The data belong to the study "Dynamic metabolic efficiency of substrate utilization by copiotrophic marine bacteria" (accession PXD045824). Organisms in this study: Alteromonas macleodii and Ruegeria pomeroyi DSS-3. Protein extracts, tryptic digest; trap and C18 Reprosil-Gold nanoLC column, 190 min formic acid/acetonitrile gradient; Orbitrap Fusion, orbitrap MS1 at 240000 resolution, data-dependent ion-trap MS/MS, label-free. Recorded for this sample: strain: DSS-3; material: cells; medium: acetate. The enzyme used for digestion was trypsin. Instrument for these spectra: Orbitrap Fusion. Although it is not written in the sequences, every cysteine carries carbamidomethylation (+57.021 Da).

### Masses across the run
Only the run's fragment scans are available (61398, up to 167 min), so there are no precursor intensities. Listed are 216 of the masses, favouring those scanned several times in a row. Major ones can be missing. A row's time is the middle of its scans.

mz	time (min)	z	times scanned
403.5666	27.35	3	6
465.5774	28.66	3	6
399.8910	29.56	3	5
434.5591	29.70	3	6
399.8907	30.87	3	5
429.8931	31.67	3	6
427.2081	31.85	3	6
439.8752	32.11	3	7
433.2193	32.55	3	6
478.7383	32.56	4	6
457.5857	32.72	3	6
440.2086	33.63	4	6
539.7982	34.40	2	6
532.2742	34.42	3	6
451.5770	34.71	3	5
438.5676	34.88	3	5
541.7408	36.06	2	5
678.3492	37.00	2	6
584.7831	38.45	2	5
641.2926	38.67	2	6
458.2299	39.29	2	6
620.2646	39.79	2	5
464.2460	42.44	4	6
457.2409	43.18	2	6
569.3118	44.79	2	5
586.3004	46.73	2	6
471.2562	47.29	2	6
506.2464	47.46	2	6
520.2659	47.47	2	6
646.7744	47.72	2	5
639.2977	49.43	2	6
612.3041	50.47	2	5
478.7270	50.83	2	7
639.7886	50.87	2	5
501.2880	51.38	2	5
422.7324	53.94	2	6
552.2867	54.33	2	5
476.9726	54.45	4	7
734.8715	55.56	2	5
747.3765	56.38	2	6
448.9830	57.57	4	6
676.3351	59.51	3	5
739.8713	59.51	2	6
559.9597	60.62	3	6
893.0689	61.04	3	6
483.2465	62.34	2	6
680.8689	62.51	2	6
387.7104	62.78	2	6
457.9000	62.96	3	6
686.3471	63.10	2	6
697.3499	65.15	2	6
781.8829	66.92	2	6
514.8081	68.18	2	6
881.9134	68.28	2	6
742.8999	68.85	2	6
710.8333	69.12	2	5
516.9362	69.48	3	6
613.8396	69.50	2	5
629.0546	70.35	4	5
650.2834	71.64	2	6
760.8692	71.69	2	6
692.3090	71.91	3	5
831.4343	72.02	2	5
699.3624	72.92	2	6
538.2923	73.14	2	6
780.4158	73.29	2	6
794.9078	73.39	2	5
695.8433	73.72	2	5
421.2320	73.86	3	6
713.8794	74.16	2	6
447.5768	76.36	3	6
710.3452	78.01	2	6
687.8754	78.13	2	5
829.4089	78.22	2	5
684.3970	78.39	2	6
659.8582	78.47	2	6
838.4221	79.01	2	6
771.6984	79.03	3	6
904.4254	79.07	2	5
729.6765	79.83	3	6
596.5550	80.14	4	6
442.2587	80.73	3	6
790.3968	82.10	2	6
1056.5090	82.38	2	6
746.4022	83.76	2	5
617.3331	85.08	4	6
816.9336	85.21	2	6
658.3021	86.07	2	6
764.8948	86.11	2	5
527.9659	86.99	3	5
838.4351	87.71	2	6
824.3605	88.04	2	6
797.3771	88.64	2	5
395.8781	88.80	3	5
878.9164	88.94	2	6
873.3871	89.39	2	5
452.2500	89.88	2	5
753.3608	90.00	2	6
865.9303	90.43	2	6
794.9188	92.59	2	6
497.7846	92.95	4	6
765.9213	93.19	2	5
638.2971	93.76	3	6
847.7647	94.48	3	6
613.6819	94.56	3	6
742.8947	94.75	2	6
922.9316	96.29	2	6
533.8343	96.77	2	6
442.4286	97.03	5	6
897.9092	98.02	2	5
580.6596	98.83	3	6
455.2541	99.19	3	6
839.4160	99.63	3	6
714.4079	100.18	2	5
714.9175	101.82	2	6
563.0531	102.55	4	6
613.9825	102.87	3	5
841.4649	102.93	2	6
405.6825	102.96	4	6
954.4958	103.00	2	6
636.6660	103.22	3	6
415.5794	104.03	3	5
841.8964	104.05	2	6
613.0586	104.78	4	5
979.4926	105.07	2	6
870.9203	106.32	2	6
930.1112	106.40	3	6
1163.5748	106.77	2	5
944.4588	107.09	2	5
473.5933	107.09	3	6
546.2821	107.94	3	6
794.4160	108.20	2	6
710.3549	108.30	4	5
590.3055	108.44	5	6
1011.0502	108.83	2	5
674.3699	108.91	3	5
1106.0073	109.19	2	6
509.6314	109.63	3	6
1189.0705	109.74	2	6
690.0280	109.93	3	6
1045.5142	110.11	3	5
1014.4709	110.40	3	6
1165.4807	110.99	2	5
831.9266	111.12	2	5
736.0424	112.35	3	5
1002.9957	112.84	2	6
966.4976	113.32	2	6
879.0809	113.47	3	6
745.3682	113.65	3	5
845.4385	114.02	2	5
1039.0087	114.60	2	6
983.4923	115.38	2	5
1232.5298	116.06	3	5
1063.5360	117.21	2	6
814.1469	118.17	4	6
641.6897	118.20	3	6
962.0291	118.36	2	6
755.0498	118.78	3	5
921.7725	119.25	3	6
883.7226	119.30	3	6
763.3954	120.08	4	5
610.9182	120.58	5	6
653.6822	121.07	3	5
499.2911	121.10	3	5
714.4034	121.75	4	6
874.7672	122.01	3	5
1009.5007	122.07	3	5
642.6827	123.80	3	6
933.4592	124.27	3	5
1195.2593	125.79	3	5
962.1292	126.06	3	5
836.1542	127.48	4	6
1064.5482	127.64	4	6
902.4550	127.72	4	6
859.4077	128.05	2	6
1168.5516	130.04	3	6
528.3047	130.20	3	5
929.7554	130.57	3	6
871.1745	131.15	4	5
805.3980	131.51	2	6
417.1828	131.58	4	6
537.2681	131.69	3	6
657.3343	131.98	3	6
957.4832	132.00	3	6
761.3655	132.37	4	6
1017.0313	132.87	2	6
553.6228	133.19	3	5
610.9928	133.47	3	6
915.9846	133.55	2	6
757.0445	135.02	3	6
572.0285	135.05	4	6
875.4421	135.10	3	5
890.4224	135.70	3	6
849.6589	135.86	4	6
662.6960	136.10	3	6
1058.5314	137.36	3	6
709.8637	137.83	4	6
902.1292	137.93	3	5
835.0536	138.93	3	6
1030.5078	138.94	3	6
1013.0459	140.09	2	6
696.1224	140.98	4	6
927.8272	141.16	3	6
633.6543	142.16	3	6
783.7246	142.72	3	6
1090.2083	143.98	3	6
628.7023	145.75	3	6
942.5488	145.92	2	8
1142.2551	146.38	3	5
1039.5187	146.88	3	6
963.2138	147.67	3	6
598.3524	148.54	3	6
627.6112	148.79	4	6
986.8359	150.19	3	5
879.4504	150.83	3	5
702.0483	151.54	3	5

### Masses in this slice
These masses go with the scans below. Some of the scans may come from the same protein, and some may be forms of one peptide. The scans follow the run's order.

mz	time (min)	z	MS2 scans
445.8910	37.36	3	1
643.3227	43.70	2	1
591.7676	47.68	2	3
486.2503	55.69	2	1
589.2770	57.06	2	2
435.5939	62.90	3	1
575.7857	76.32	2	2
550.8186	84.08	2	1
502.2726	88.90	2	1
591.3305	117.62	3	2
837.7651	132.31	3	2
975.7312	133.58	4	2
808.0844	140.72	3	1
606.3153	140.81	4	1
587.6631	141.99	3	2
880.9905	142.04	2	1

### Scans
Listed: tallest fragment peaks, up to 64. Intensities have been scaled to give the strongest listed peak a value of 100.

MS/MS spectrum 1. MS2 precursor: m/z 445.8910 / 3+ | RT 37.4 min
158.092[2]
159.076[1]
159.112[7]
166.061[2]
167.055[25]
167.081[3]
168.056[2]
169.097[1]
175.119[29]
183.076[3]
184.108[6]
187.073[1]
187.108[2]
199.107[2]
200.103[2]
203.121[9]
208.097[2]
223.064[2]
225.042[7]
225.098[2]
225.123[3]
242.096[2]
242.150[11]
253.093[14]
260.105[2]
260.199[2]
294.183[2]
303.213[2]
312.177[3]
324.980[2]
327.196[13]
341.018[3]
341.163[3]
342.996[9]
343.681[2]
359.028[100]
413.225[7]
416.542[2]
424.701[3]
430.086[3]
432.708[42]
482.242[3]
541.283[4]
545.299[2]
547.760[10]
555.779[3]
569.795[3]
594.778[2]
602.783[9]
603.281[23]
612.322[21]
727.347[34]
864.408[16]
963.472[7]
Matched peaks: [(158.092, "y1-NH3"), (159.076, "int. DA-CO"), (175.119, "y1"), (187.073, "int. DA"), (200.103, "int. AQ"), (225.098, "int. HD-CO"), (225.123, "b2-NH3"), (242.150, "b2"), (253.093, "int. HD"), (260.105, "int. QM"), (312.177, "y2"), (413.225, "y3"), (432.708, "y7++"), (482.242, "y8++"), (541.283, "y4"), (547.760, "y9++"), (602.783, "y10-H2O++"), (603.281, "y10-NH3++"), (612.322, "y5"), (727.347, "y6"), (864.408, "y7"), (963.472, "y8")]
Top candidate: IQMVHDAQTHR (0.99)
Protein: Glutamate-ammonia ligase adenylyltransferase (glnE, Q5LQG7)

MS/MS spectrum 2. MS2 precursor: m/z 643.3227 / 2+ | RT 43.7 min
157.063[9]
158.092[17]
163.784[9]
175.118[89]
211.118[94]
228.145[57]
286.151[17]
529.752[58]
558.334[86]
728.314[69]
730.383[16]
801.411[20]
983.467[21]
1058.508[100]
Matched peaks: [(158.092, "y1-NH3"), (175.118, "y1"), (211.118, "b2-NH3"), (228.145, "b2"), (286.151, "y3-NH3"), (529.752, "y11++"), (558.334, "y6"), (728.314, "b7"), (730.383, "y8"), (801.411, "y9"), (983.467, "b10"), (1058.508, "y11")]
Top candidate: ARPCAGDLAAGAR (0.99)
Protein: Glutamate-ammonia ligase adenylyltransferase (glnE, Q5LQG7)

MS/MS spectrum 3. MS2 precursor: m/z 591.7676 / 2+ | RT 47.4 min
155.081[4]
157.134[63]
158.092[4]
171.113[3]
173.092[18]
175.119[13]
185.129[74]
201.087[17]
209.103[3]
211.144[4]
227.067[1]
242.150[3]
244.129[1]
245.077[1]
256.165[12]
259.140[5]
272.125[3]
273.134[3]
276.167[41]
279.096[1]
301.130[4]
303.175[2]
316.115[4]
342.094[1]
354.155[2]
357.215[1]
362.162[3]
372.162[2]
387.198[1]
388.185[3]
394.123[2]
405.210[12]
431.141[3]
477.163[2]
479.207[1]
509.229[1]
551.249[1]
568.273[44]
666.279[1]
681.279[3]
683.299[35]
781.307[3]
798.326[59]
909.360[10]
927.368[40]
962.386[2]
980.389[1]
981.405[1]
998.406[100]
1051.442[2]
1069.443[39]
Matched peaks: [(157.134, "a2"), (158.092, "y1-NH3"), (173.092, "int. AE-CO"), (175.119, "y1"), (185.129, "b2"), (201.087, "int. AE"), (227.067, "int. ED-H2O"), (245.077, "int. ED"), (256.165, "b3"), (259.140, "y2-NH3"), (272.125, "int. AAE"), (276.167, "y2"), (279.096, "int. DY"), (316.115, "int. AED"), (387.198, "y3-H2O"), (388.185, "y3-NH3"), (394.123, "int. DDY"), (405.210, "y3"), (431.141, "int. AEDD"), (551.249, "y4-NH3"), (568.273, "y4"), (666.279, "y5-NH3"), (683.299, "y5"), (781.307, "y6-NH3"), (798.326, "y6"), (909.360, "y7-H2O"), (927.368, "y7"), (980.389, "y8-H2O"), (998.406, "y8"), (1051.442, "y9-H2O"), (1069.443, "y9")]
Top candidate: LAAEDDYETR (0.99)
Protein: Glutamate-ammonia ligase adenylyltransferase (glnE, Q5LQG7)

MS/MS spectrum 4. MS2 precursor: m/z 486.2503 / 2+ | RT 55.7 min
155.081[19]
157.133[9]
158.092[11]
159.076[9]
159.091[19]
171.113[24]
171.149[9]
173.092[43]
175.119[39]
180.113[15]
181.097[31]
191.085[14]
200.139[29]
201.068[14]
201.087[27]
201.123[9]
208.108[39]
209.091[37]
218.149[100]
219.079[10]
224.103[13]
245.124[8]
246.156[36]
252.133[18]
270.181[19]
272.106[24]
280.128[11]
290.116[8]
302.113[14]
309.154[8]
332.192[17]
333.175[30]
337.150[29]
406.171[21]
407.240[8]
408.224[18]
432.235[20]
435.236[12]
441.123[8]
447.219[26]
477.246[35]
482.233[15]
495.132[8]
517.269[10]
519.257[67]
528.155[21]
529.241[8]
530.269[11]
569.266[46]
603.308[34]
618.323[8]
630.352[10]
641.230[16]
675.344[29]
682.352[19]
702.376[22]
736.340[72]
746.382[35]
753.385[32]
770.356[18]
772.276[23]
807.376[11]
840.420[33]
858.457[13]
Matched peaks: [(159.091, "imm W"), (200.139, "y2-H2O"), (201.123, "y2-NH3"), (208.108, "b2-H2O"), (209.091, "b2-NH3"), (218.149, "y2"), (280.128, "b3-NH3"), (333.175, "y3"), (337.150, "b4-NH3"), (435.236, "b5-H2O"), (477.246, "precursor-H2O++"), (519.257, "y4"), (618.323, "y5"), (675.344, "y6"), (736.340, "b7-H2O"), (746.382, "y7"), (807.376, "b8-H2O")]
Top candidate: QPAGVWDAK (0.99)
Protein: Glutamate-ammonia ligase adenylyltransferase (glnE, Q5LQG7)
Another precursor seems to contribute: MSALSGYSR (2+, m/z 486.23): y1 175.119, b2 219.079, b3 290.116, y4 482.233, y5 569.266, y6 682.352, y7 753.385, y8 840.420

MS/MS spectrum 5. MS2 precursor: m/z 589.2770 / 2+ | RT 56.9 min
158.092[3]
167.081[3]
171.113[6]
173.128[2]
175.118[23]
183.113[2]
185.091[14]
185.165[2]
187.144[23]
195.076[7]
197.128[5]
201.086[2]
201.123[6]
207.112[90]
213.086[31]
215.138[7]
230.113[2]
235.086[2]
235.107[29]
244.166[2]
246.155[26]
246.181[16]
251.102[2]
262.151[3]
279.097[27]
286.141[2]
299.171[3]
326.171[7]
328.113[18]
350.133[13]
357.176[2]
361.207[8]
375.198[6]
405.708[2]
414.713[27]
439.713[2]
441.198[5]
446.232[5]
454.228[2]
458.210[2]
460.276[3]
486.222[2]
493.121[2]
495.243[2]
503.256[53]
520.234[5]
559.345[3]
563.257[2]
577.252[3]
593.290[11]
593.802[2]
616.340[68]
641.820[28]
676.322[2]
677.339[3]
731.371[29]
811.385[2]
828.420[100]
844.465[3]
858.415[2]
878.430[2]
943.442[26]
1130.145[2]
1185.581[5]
Matched peaks: [(158.092, "y1-NH3"), (175.118, "y1"), (185.091, "int. DP-CO"), (201.086, "int. AE"), (207.112, "a2"), (213.086, "int. DP"), (235.107, "b2"), (246.155, "y2"), (251.102, "int. YD-CO"), (279.097, "int. YD"), (286.141, "int. DLG"), (326.171, "int. PDL"), (328.113, "int. DPD"), (350.133, "b3"), (357.176, "int. DLGA"), (375.198, "y3"), (405.708, "y8-H2O++"), (414.713, "y8++"), (441.198, "int. DPDL"), (446.232, "y4"), (454.228, "int. PDLGA"), (503.256, "y5"), (616.340, "y6"), (731.371, "y7"), (811.385, "y8-NH3"), (828.420, "y8"), (943.442, "y9")]
Top candidate: AYDPDLGAEAR (0.99)
Protein: Glutamate-ammonia ligase adenylyltransferase (glnE, Q5LQG7)
Another precursor seems to contribute: LGQM[Oxidation]GDVVDVK (2+, m/z 588.80): b2 171.113, y2 246.181, b3 299.171, y3 361.207, y4 460.276, y5 559.345, y8 878.430

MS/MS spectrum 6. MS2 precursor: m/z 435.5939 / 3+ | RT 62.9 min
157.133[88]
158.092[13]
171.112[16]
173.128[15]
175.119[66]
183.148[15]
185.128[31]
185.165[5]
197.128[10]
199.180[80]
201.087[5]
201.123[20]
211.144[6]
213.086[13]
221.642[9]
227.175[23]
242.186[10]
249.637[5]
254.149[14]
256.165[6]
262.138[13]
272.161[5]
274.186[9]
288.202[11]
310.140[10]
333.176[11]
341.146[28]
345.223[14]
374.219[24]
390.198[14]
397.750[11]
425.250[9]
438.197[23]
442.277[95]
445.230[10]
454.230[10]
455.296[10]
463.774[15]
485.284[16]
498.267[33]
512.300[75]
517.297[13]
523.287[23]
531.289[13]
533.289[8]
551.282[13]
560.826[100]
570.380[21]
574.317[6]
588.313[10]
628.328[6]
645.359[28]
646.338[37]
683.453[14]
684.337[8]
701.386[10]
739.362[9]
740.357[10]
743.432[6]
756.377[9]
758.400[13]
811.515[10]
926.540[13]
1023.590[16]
Matched peaks: [(157.133, "a2"), (158.092, "y1-NH3"), (171.112, "int. GL"), (175.119, "y1"), (183.148, "int. LP-CO"), (185.128, "b2"), (211.144, "int. LP"), (213.086, "int. PD"), (221.642, "y4++"), (242.186, "int. LK"), (288.202, "y2"), (310.140, "int. PPD"), (341.146, "int. PDQ"), (345.223, "y3"), (374.219, "y10+++"), (397.750, "y7-NH3++"), (425.250, "y4-NH3"), (438.197, "int. PPDQ"), (442.277, "y4"), (454.230, "int. PDQL"), (463.774, "y8++"), (512.300, "y9++"), (551.282, "int. PPDQL"), (560.826, "y10++"), (683.453, "y6"), (811.515, "y7"), (926.540, "y8"), (1023.590, "y9")]
Top candidate: ALPPDQLKPGLR (0.99)
Protein: Glutamate-ammonia ligase adenylyltransferase (glnE, Q5LQG7)

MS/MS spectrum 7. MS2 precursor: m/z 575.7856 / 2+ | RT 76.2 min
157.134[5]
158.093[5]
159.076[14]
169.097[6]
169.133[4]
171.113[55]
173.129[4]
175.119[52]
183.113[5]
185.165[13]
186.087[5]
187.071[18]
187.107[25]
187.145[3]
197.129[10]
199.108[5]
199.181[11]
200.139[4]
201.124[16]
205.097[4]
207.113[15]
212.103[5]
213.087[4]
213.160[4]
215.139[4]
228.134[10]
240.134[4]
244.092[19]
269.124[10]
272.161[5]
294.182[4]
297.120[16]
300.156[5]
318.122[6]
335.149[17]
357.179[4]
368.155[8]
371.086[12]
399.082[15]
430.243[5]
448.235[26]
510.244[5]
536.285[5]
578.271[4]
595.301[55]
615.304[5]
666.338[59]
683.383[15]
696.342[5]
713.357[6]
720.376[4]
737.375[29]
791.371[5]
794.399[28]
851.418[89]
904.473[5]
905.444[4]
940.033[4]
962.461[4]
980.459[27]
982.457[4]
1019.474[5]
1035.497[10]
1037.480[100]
Matched peaks: [(158.093, "y1-NH3"), (159.076, "int. GE-CO"), (171.113, "b2"), (175.119, "y1"), (186.087, "int. GGA"), (187.071, "int. GE"), (244.092, "int. GEG"), (272.161, "a3"), (300.156, "b3"), (318.122, "y2-NH3"), (335.149, "y2"), (357.179, "b4"), (448.235, "y3"), (510.244, "y10-H2O++"), (578.271, "y4-NH3"), (595.301, "y4"), (666.338, "y5"), (737.375, "y6"), (794.399, "y7"), (851.418, "y8"), (980.459, "y9"), (1019.474, "y10-H2O"), (1037.480, "y10")]
Top candidate: IGEGGAAFLCR (0.99)
Protein: Glutamate-ammonia ligase adenylyltransferase (glnE, Q5LQG7)

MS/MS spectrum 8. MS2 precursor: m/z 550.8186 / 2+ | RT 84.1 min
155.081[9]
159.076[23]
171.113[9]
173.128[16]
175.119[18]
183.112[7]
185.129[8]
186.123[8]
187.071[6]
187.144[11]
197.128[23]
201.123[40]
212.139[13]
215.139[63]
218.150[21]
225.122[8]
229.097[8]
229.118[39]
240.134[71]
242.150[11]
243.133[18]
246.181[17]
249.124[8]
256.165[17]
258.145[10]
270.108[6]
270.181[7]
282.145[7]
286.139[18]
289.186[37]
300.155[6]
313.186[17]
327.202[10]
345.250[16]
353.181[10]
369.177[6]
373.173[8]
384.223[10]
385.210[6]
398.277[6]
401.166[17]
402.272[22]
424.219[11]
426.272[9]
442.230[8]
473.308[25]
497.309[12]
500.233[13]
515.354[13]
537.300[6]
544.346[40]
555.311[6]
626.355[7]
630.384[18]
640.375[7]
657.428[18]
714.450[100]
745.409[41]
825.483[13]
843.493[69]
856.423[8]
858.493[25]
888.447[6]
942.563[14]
Matched peaks: [(159.076, "b2"), (171.113, "int. GL"), (185.129, "int. LA"), (187.071, "int. EG"), (201.123, "y2-NH3"), (218.150, "y2"), (229.118, "int. VE"), (240.134, "b3-H2O"), (242.150, "int. GLA"), (256.165, "int. LAA"), (258.145, "b3"), (282.145, "int. EGL-H2O"), (286.139, "int. VEG"), (289.186, "y3"), (300.155, "int. EGL"), (313.186, "int. GLAA"), (327.202, "int. AALA"), (369.177, "b4-H2O"), (402.272, "y4"), (473.308, "y5"), (544.346, "y6"), (657.428, "y7"), (714.450, "y8"), (825.483, "y9-H2O"), (843.493, "y9"), (942.563, "y10")]
Top candidate: GTVEGLAALAAK (0.99)
Protein: Glutamate-ammonia ligase adenylyltransferase (glnE, Q5LQG7)
Another precursor seems to contribute: ELLDDGIVVK (2+, m/z 550.81): b2 243.133, y2 246.181, y3 345.250, y5 515.354, y6 630.384, y7 745.409, y8 858.493

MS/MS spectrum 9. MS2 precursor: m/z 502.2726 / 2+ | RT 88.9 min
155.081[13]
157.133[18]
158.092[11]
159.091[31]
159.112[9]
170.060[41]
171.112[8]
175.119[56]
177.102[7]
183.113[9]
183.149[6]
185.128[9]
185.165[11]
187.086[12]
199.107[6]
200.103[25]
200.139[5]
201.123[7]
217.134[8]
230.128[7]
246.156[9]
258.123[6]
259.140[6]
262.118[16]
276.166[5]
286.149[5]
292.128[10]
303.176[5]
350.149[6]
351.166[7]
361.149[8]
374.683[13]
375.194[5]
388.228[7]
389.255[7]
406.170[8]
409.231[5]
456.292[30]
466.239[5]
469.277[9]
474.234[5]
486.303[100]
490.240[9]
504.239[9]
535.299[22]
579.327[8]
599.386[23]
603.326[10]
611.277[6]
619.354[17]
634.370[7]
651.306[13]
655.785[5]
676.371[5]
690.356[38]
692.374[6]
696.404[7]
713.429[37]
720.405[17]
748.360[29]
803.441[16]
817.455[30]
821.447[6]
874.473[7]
Matched peaks: [(158.092, "y1-NH3"), (159.091, "imm W"), (175.119, "y1"), (409.231, "y7++"), (456.292, "y4"), (619.354, "y5"), (720.405, "y6"), (817.455, "y7")]
Top candidate: WPTYPALR (0.99)
Protein: Glutamate-ammonia ligase adenylyltransferase (glnE, Q5LQG7)
Another precursor seems to contribute: SGFNLPLTR (2+, m/z 502.78): y2 276.166, b3 292.128, b4 406.170, y4 486.303, y5 599.386, y6 713.429

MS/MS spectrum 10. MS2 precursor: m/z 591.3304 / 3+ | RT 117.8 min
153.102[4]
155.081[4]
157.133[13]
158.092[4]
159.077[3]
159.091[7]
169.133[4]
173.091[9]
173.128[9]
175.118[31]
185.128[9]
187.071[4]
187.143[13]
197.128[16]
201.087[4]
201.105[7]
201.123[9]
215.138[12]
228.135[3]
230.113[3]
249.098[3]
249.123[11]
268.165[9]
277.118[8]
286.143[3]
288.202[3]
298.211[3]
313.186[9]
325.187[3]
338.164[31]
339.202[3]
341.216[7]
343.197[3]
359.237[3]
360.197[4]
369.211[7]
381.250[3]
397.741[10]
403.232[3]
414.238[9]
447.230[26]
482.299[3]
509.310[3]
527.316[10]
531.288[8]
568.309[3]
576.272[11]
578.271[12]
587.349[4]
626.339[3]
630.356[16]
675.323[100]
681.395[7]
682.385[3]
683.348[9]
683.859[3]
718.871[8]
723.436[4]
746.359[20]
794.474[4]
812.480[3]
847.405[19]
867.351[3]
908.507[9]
Matched peaks: [(155.081, "int. TA-H2O"), (157.133, "int. AL-CO"), (158.092, "y1-NH3"), (173.091, "int. TA"), (175.118, "y1"), (185.128, "int. AL"), (187.143, "a2"), (197.128, "b2-H2O"), (215.138, "b2"), (230.113, "int. TQ"), (298.211, "int. ALI"), (313.186, "int. QAL"), (325.187, "b3-H2O"), (338.164, "y6++"), (343.197, "b3"), (360.197, "y3"), (414.238, "b4"), (447.230, "y4"), (509.310, "b5-H2O"), (527.316, "b5"), (578.271, "y5"), (675.323, "y6"), (723.436, "b7-H2O"), (746.359, "y7"), (794.474, "b8-H2O"), (812.480, "b8"), (847.405, "y8")]
Top candidate: LTQALITALTAPMSQGR (0.99)
Protein: Glutamate-ammonia ligase adenylyltransferase (glnE, Q5LQG7)

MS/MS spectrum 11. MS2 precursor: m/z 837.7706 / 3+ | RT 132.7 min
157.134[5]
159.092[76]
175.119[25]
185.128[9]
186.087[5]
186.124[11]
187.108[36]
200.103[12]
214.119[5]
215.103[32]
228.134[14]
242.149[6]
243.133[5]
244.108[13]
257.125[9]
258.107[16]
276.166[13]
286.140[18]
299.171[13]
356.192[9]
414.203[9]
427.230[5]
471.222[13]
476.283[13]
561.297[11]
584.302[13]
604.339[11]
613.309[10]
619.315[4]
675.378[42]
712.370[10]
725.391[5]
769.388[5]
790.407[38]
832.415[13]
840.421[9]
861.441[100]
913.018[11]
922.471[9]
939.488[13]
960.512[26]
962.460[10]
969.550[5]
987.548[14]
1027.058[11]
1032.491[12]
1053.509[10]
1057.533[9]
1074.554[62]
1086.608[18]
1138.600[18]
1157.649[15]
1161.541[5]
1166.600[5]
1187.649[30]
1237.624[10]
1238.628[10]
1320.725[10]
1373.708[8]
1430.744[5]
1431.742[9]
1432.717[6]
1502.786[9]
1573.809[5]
Matched peaks: [(159.092, "imm W"), (175.119, "y1"), (186.087, "int. QG"), (186.124, "y3-H2O++"), (187.108, "a2"), (200.103, "int. AQ"), (214.119, "int. NV"), (215.103, "b2"), (228.134, "int. LN"), (242.149, "int. LQ"), (244.108, "int. GW"), (257.125, "int. AQG"), (258.107, "int. ADA"), (276.166, "y2"), (286.140, "b3"), (299.171, "int. VAQ"), (356.192, "int. VAQG"), (414.203, "b4"), (427.230, "int. QGLQ"), (471.222, "b5"), (476.283, "y4"), (584.302, "b6"), (604.339, "y5"), (675.378, "y6"), (712.370, "b7"), (769.388, "b8"), (790.407, "y7"), (840.421, "b9"), (861.441, "y8"), (922.471, "b10-NH3"), (939.488, "b10"), (960.512, "y9"), (1057.533, "y10-NH3"), (1074.554, "y10"), (1138.600, "b13"), (1187.649, "y11"), (1373.708, "y12"), (1430.744, "y13"), (1431.742, "y13 13C")]
Top candidate: DVAQGLQGAVAAGWLNVADAQSLTR (0.99)
Protein: Glutamate-ammonia ligase adenylyltransferase (glnE, Q5LQG7)
Another precursor seems to contribute: DVEQLHSLMLALEAEGDVASVER (3+, m/z 837.75): y5 561.297, y8 832.415, y10 1032.491, b9 1053.509, y11 1161.541, b11 1237.624

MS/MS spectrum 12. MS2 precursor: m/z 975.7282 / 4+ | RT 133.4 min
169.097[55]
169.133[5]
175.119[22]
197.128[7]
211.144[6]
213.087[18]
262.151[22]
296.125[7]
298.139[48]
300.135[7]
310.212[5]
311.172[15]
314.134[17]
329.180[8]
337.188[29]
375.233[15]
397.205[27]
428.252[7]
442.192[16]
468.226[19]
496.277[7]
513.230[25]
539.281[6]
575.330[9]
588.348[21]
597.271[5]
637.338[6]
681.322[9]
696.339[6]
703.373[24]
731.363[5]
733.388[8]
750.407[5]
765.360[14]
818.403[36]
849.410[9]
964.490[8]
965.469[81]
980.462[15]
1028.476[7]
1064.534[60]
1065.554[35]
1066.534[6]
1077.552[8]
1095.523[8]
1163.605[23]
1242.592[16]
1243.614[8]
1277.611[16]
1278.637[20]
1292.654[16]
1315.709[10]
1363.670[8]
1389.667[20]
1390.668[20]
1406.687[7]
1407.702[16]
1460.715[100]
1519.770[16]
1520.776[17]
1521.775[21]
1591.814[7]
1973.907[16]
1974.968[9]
Matched peaks: [(169.097, "int. AP"), (175.119, "y1"), (197.128, "b2-H2O"), (213.087, "int. PD"), (262.151, "y2"), (296.125, "int. PDT-H2O"), (298.139, "int. PAE"), (300.135, "int. PAM"), (311.172, "int. AAPA"), (314.134, "int. PDT"), (337.188, "int. APAP"), (375.233, "y3"), (397.205, "int. PAEV"), (442.192, "int. PDTGA"), (468.226, "int. PAPAM"), (496.277, "int. PAEVV"), (513.230, "int. PDTGAA"), (588.348, "y5"), (597.271, "int. PAMPAE"), (637.338, "b6"), (703.373, "y6"), (750.407, "b7"), (818.403, "y7"), (964.490, "y18++"), (965.469, "y8"), (1064.534, "y9"), (1095.523, "b10"), (1163.605, "y10"), (1242.592, "b11"), (1292.654, "y11"), (1363.670, "y12"), (1389.667, "b12"), (1390.668, "b12 13C"), (1460.715, "b13")]
Top candidate: LTEVHGLTEDFFAPDTGAAPAPAMPAEVVFDDNVLSR (0.99)
Protein: Glutamate-ammonia ligase adenylyltransferase (glnE, Q5LQG7)

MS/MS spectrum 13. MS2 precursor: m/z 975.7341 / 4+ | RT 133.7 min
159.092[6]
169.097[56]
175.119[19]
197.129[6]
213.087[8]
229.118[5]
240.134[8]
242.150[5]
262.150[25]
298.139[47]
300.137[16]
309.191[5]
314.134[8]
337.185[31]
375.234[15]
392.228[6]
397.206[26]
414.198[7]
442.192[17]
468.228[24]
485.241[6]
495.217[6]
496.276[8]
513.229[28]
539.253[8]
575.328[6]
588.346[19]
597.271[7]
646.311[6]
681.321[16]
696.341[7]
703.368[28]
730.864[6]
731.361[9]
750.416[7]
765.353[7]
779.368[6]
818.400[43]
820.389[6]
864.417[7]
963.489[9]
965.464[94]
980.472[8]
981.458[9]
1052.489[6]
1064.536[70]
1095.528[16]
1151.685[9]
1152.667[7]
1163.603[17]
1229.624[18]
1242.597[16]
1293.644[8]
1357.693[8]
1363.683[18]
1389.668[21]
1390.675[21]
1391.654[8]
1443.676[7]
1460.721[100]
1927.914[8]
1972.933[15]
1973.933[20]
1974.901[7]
The same precursor as scan 12 and at about the same time. Shared peaks include scan 12's y3, y5, y6, y7, y8, y9, y10 and y12.
Matched peaks: [(169.097, "int. AP"), (175.119, "y1"), (197.129, "b2-H2O"), (213.087, "int. PD"), (229.118, "int. EV"), (240.134, "int. AAP"), (262.150, "y2"), (298.139, "int. PAE"), (300.137, "int. PAM"), (314.134, "int. PDT"), (337.185, "int. APAP"), (375.234, "y3"), (397.206, "int. PAEV"), (442.192, "int. PDTGA"), (468.228, "int. PAPAM"), (496.276, "int. PAEVV"), (513.229, "int. PDTGAA"), (588.346, "y5"), (597.271, "int. PAMPAE"), (703.368, "y6"), (730.864, "b13++"), (731.361, "b13++ 13C"), (750.416, "b7"), (818.400, "y7"), (965.464, "y8"), (1064.536, "y9"), (1095.528, "b10"), (1163.603, "y10"), (1242.597, "b11"), (1363.683, "y12"), (1389.668, "b12"), (1390.675, "b12 13C"), (1972.933, "b19"), (1973.933, "b19 13C")]
Top candidate: LTEVHGLTEDFFAPDTGAAPAPAMPAEVVFDDNVLSR (0.90)
Protein: Glutamate-ammonia ligase adenylyltransferase (glnE, Q5LQG7)

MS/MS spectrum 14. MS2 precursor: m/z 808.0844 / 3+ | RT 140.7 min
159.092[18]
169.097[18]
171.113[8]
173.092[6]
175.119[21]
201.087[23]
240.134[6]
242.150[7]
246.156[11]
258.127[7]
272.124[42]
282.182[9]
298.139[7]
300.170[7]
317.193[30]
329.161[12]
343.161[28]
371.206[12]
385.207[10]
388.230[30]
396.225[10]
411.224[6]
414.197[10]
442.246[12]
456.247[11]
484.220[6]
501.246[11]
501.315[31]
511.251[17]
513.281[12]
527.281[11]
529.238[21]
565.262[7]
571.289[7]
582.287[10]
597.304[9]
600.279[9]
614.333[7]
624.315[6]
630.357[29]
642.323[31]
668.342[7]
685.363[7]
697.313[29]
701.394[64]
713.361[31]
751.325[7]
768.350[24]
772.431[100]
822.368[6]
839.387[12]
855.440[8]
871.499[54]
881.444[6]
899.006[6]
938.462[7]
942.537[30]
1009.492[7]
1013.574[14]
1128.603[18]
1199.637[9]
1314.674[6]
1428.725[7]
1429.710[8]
Matched peaks: [(159.092, "imm W"), (169.097, "int. AP"), (171.113, "int. AV"), (173.092, "a2"), (175.119, "y1"), (201.087, "b2"), (240.134, "int. APA"), (242.150, "int. AAV"), (246.156, "y2"), (272.124, "b3"), (282.182, "int. LAP"), (300.170, "y3-NH3"), (317.193, "y3"), (329.161, "int. AAW"), (343.161, "b4"), (371.206, "y4-NH3"), (385.207, "int. AAEL"), (388.230, "y4"), (396.225, "int. PALN"), (414.197, "int. ALND"), (442.246, "int. AAWL"), (501.246, "a5"), (501.315, "y5"), (511.251, "int. PALND"), (529.238, "b5"), (582.287, "int. PALNDA"), (614.333, "a6"), (624.315, "b6-H2O"), (630.357, "y6"), (642.323, "b6"), (685.363, "a7"), (701.394, "y7"), (713.361, "b7"), (772.431, "y8"), (855.440, "y18++"), (871.499, "y9"), (881.444, "b9"), (942.537, "y10"), (1013.574, "y11"), (1128.603, "y12"), (1199.637, "y13"), (1314.674, "y14")]
Top candidate: AEAAWLAPALNDADAAVAAELAAAR (0.99)
Protein: Glutamate-ammonia ligase adenylyltransferase (glnE, Q5LQG7)

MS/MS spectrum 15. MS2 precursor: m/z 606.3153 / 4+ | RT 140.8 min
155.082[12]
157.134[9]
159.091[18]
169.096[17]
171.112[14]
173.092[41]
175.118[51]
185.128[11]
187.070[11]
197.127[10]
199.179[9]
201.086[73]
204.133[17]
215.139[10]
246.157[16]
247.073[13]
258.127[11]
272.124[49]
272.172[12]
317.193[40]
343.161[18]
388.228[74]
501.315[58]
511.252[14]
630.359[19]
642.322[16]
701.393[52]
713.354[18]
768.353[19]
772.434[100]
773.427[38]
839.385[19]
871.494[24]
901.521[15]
Same neutral mass as scan 14, in a different charge state and at about the same time. The peaks in common include that scan's y2, y3, y4, y5, y6, y7, y8 and y9.
Matched peaks: [(157.134, "int. LA-CO"), (159.091, "imm W"), (169.096, "int. AP"), (171.112, "int. AV"), (173.092, "a2"), (175.118, "y1"), (185.128, "int. LA"), (187.070, "int. DA"), (201.086, "b2"), (246.157, "y2"), (272.124, "b3"), (317.193, "y3"), (343.161, "b4"), (388.228, "y4"), (501.315, "y5"), (511.252, "int. PALND"), (630.359, "y6"), (642.322, "b6"), (701.393, "y7"), (713.354, "b7"), (772.434, "y8"), (871.494, "y9")]
Top candidate: AEAAWLAPALNDADAAVAAELAAAR (0.99)
Protein: Glutamate-ammonia ligase adenylyltransferase (glnE, Q5LQG7)

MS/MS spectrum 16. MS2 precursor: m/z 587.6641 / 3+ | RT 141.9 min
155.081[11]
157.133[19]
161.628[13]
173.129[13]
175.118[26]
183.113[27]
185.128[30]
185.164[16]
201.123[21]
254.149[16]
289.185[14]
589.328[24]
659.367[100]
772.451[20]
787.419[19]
Matched peaks: [(157.133, "int. AL-CO"), (173.129, "a2"), (183.113, "b2-H2O"), (185.128, "int. AL"), (201.123, "b2"), (254.149, "b3-H2O"), (289.185, "y3"), (659.367, "y7"), (772.451, "y8")]
Top candidate: VTALLTDFGALAADLAAK (0.60)
Protein: Glutamate-ammonia ligase adenylyltransferase (glnE, Q5LQG7), if the peptide is right

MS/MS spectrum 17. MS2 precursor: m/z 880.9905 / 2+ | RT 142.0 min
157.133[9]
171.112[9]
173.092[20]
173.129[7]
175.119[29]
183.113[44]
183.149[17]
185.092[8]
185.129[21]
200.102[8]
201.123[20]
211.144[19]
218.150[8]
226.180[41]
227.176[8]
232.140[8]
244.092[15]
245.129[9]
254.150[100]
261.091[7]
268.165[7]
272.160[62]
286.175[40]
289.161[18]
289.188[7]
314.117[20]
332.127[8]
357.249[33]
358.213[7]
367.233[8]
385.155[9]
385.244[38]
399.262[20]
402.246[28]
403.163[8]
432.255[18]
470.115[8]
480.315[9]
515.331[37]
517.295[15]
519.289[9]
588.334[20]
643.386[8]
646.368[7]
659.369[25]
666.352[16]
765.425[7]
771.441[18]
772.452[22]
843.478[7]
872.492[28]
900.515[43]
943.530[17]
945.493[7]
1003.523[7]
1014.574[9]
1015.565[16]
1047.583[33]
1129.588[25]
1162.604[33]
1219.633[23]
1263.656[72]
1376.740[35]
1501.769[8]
Matched peaks: [(157.133, "int. AL-CO"), (173.092, "int. TA"), (173.129, "a2"), (183.113, "b2-H2O"), (185.129, "int. AL"), (201.123, "b2"), (218.150, "y2"), (227.176, "int. LL"), (254.150, "b3-H2O"), (268.165, "int. TAL-H2O"), (272.160, "b3"), (286.175, "int. TAL"), (289.188, "y3"), (357.249, "a4"), (367.233, "b4-H2O"), (385.244, "b4"), (399.262, "int. TALL"), (480.315, "b5-H2O"), (517.295, "y5"), (588.334, "y6"), (659.369, "y7"), (772.452, "y8"), (900.515, "y10"), (1047.583, "y11"), (1162.604, "y12"), (1263.656, "y13"), (1376.740, "y14")]
Top candidate: VTALLTDFGALAADLAAK (0.99)
Protein: Glutamate-ammonia ligase adenylyltransferase (glnE, Q5LQG7)

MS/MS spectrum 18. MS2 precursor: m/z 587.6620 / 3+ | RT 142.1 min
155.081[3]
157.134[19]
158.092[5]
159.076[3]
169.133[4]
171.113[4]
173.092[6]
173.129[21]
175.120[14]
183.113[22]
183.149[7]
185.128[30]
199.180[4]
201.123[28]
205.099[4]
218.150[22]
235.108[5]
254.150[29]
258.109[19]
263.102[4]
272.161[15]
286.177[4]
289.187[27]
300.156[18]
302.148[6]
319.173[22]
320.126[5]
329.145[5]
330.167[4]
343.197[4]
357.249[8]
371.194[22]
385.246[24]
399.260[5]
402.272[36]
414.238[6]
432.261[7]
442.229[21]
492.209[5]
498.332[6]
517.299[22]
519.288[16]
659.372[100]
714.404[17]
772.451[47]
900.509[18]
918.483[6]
Same neutral mass as scan 17, at another charge and at about the same time. Shared peaks include scan 17's b3, b4, y2, y3, y5, y7, y8 and y10.
Matched peaks: [(155.081, "int. TA-H2O"), (157.134, "int. AL-CO"), (173.092, "int. TA"), (173.129, "a2"), (183.113, "b2-H2O"), (185.128, "int. AL"), (201.123, "b2"), (205.099, "int. FG"), (218.150, "y2"), (235.108, "int. DF-CO"), (254.150, "b3-H2O"), (258.109, "int. AAD"), (263.102, "int. DF"), (272.161, "b3"), (286.177, "int. TAL"), (289.187, "y3"), (300.156, "int. ADL"), (320.126, "int. DFG"), (330.167, "int. LTD"), (357.249, "a4"), (371.194, "int. LAAD"), (385.246, "b4"), (399.260, "int. TALL"), (402.272, "y4"), (498.332, "b5"), (517.299, "y5"), (659.372, "y7"), (714.404, "b7"), (772.451, "y8"), (900.509, "y10")]
Top candidate: VTALLTDFGALAADLAAK (0.99)
Protein: Glutamate-ammonia ligase adenylyltransferase (glnE, Q5LQG7)

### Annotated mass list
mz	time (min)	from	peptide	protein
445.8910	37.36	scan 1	IQMVHDAQTHR	glnE
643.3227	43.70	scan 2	ARPCAGDLAAGAR	glnE
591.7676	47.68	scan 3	LAAEDDYETR	glnE
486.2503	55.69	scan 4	QPAGVWDAK	glnE
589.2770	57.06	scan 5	AYDPDLGAEAR	glnE
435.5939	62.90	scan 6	ALPPDQLKPGLR	glnE
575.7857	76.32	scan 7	IGEGGAAFLCR	glnE
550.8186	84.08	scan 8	GTVEGLAALAAK	glnE
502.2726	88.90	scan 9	WPTYPALR	glnE
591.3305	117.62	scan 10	LTQALITALTAPMSQGR	glnE
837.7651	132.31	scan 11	DVAQGLQGAVAAGWLNVADAQSLTR	glnE
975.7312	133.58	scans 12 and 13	LTEVHGLTEDFFAPDTGAAPAPAMPAEVVFDDNVLSR	glnE
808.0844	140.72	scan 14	AEAAWLAPALNDADAAVAAELAAAR	glnE
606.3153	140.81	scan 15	AEAAWLAPALNDADAAVAAELAAAR	glnE
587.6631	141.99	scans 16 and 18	VTALLTDFGALAADLAAK	glnE
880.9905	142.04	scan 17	VTALLTDFGALAADLAAK	glnE

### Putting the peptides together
- Scans 1, 2, 3, 4, 5, 6, 7, 8, 9, 10, 11, 12, 13, 14, 15, 17 and 18: 14 peptides of Glutamate-ammonia ligase adenylyltransferase (glnE, Q5LQG7). These scans cover residues 13-23, 53-89, 113-130, 260-272, 350-361, 386-396, 426-470, 576-585, 697-713, 802-810, 836-860 and 885-895 of its 933 residues. Scan 16 may belong here too.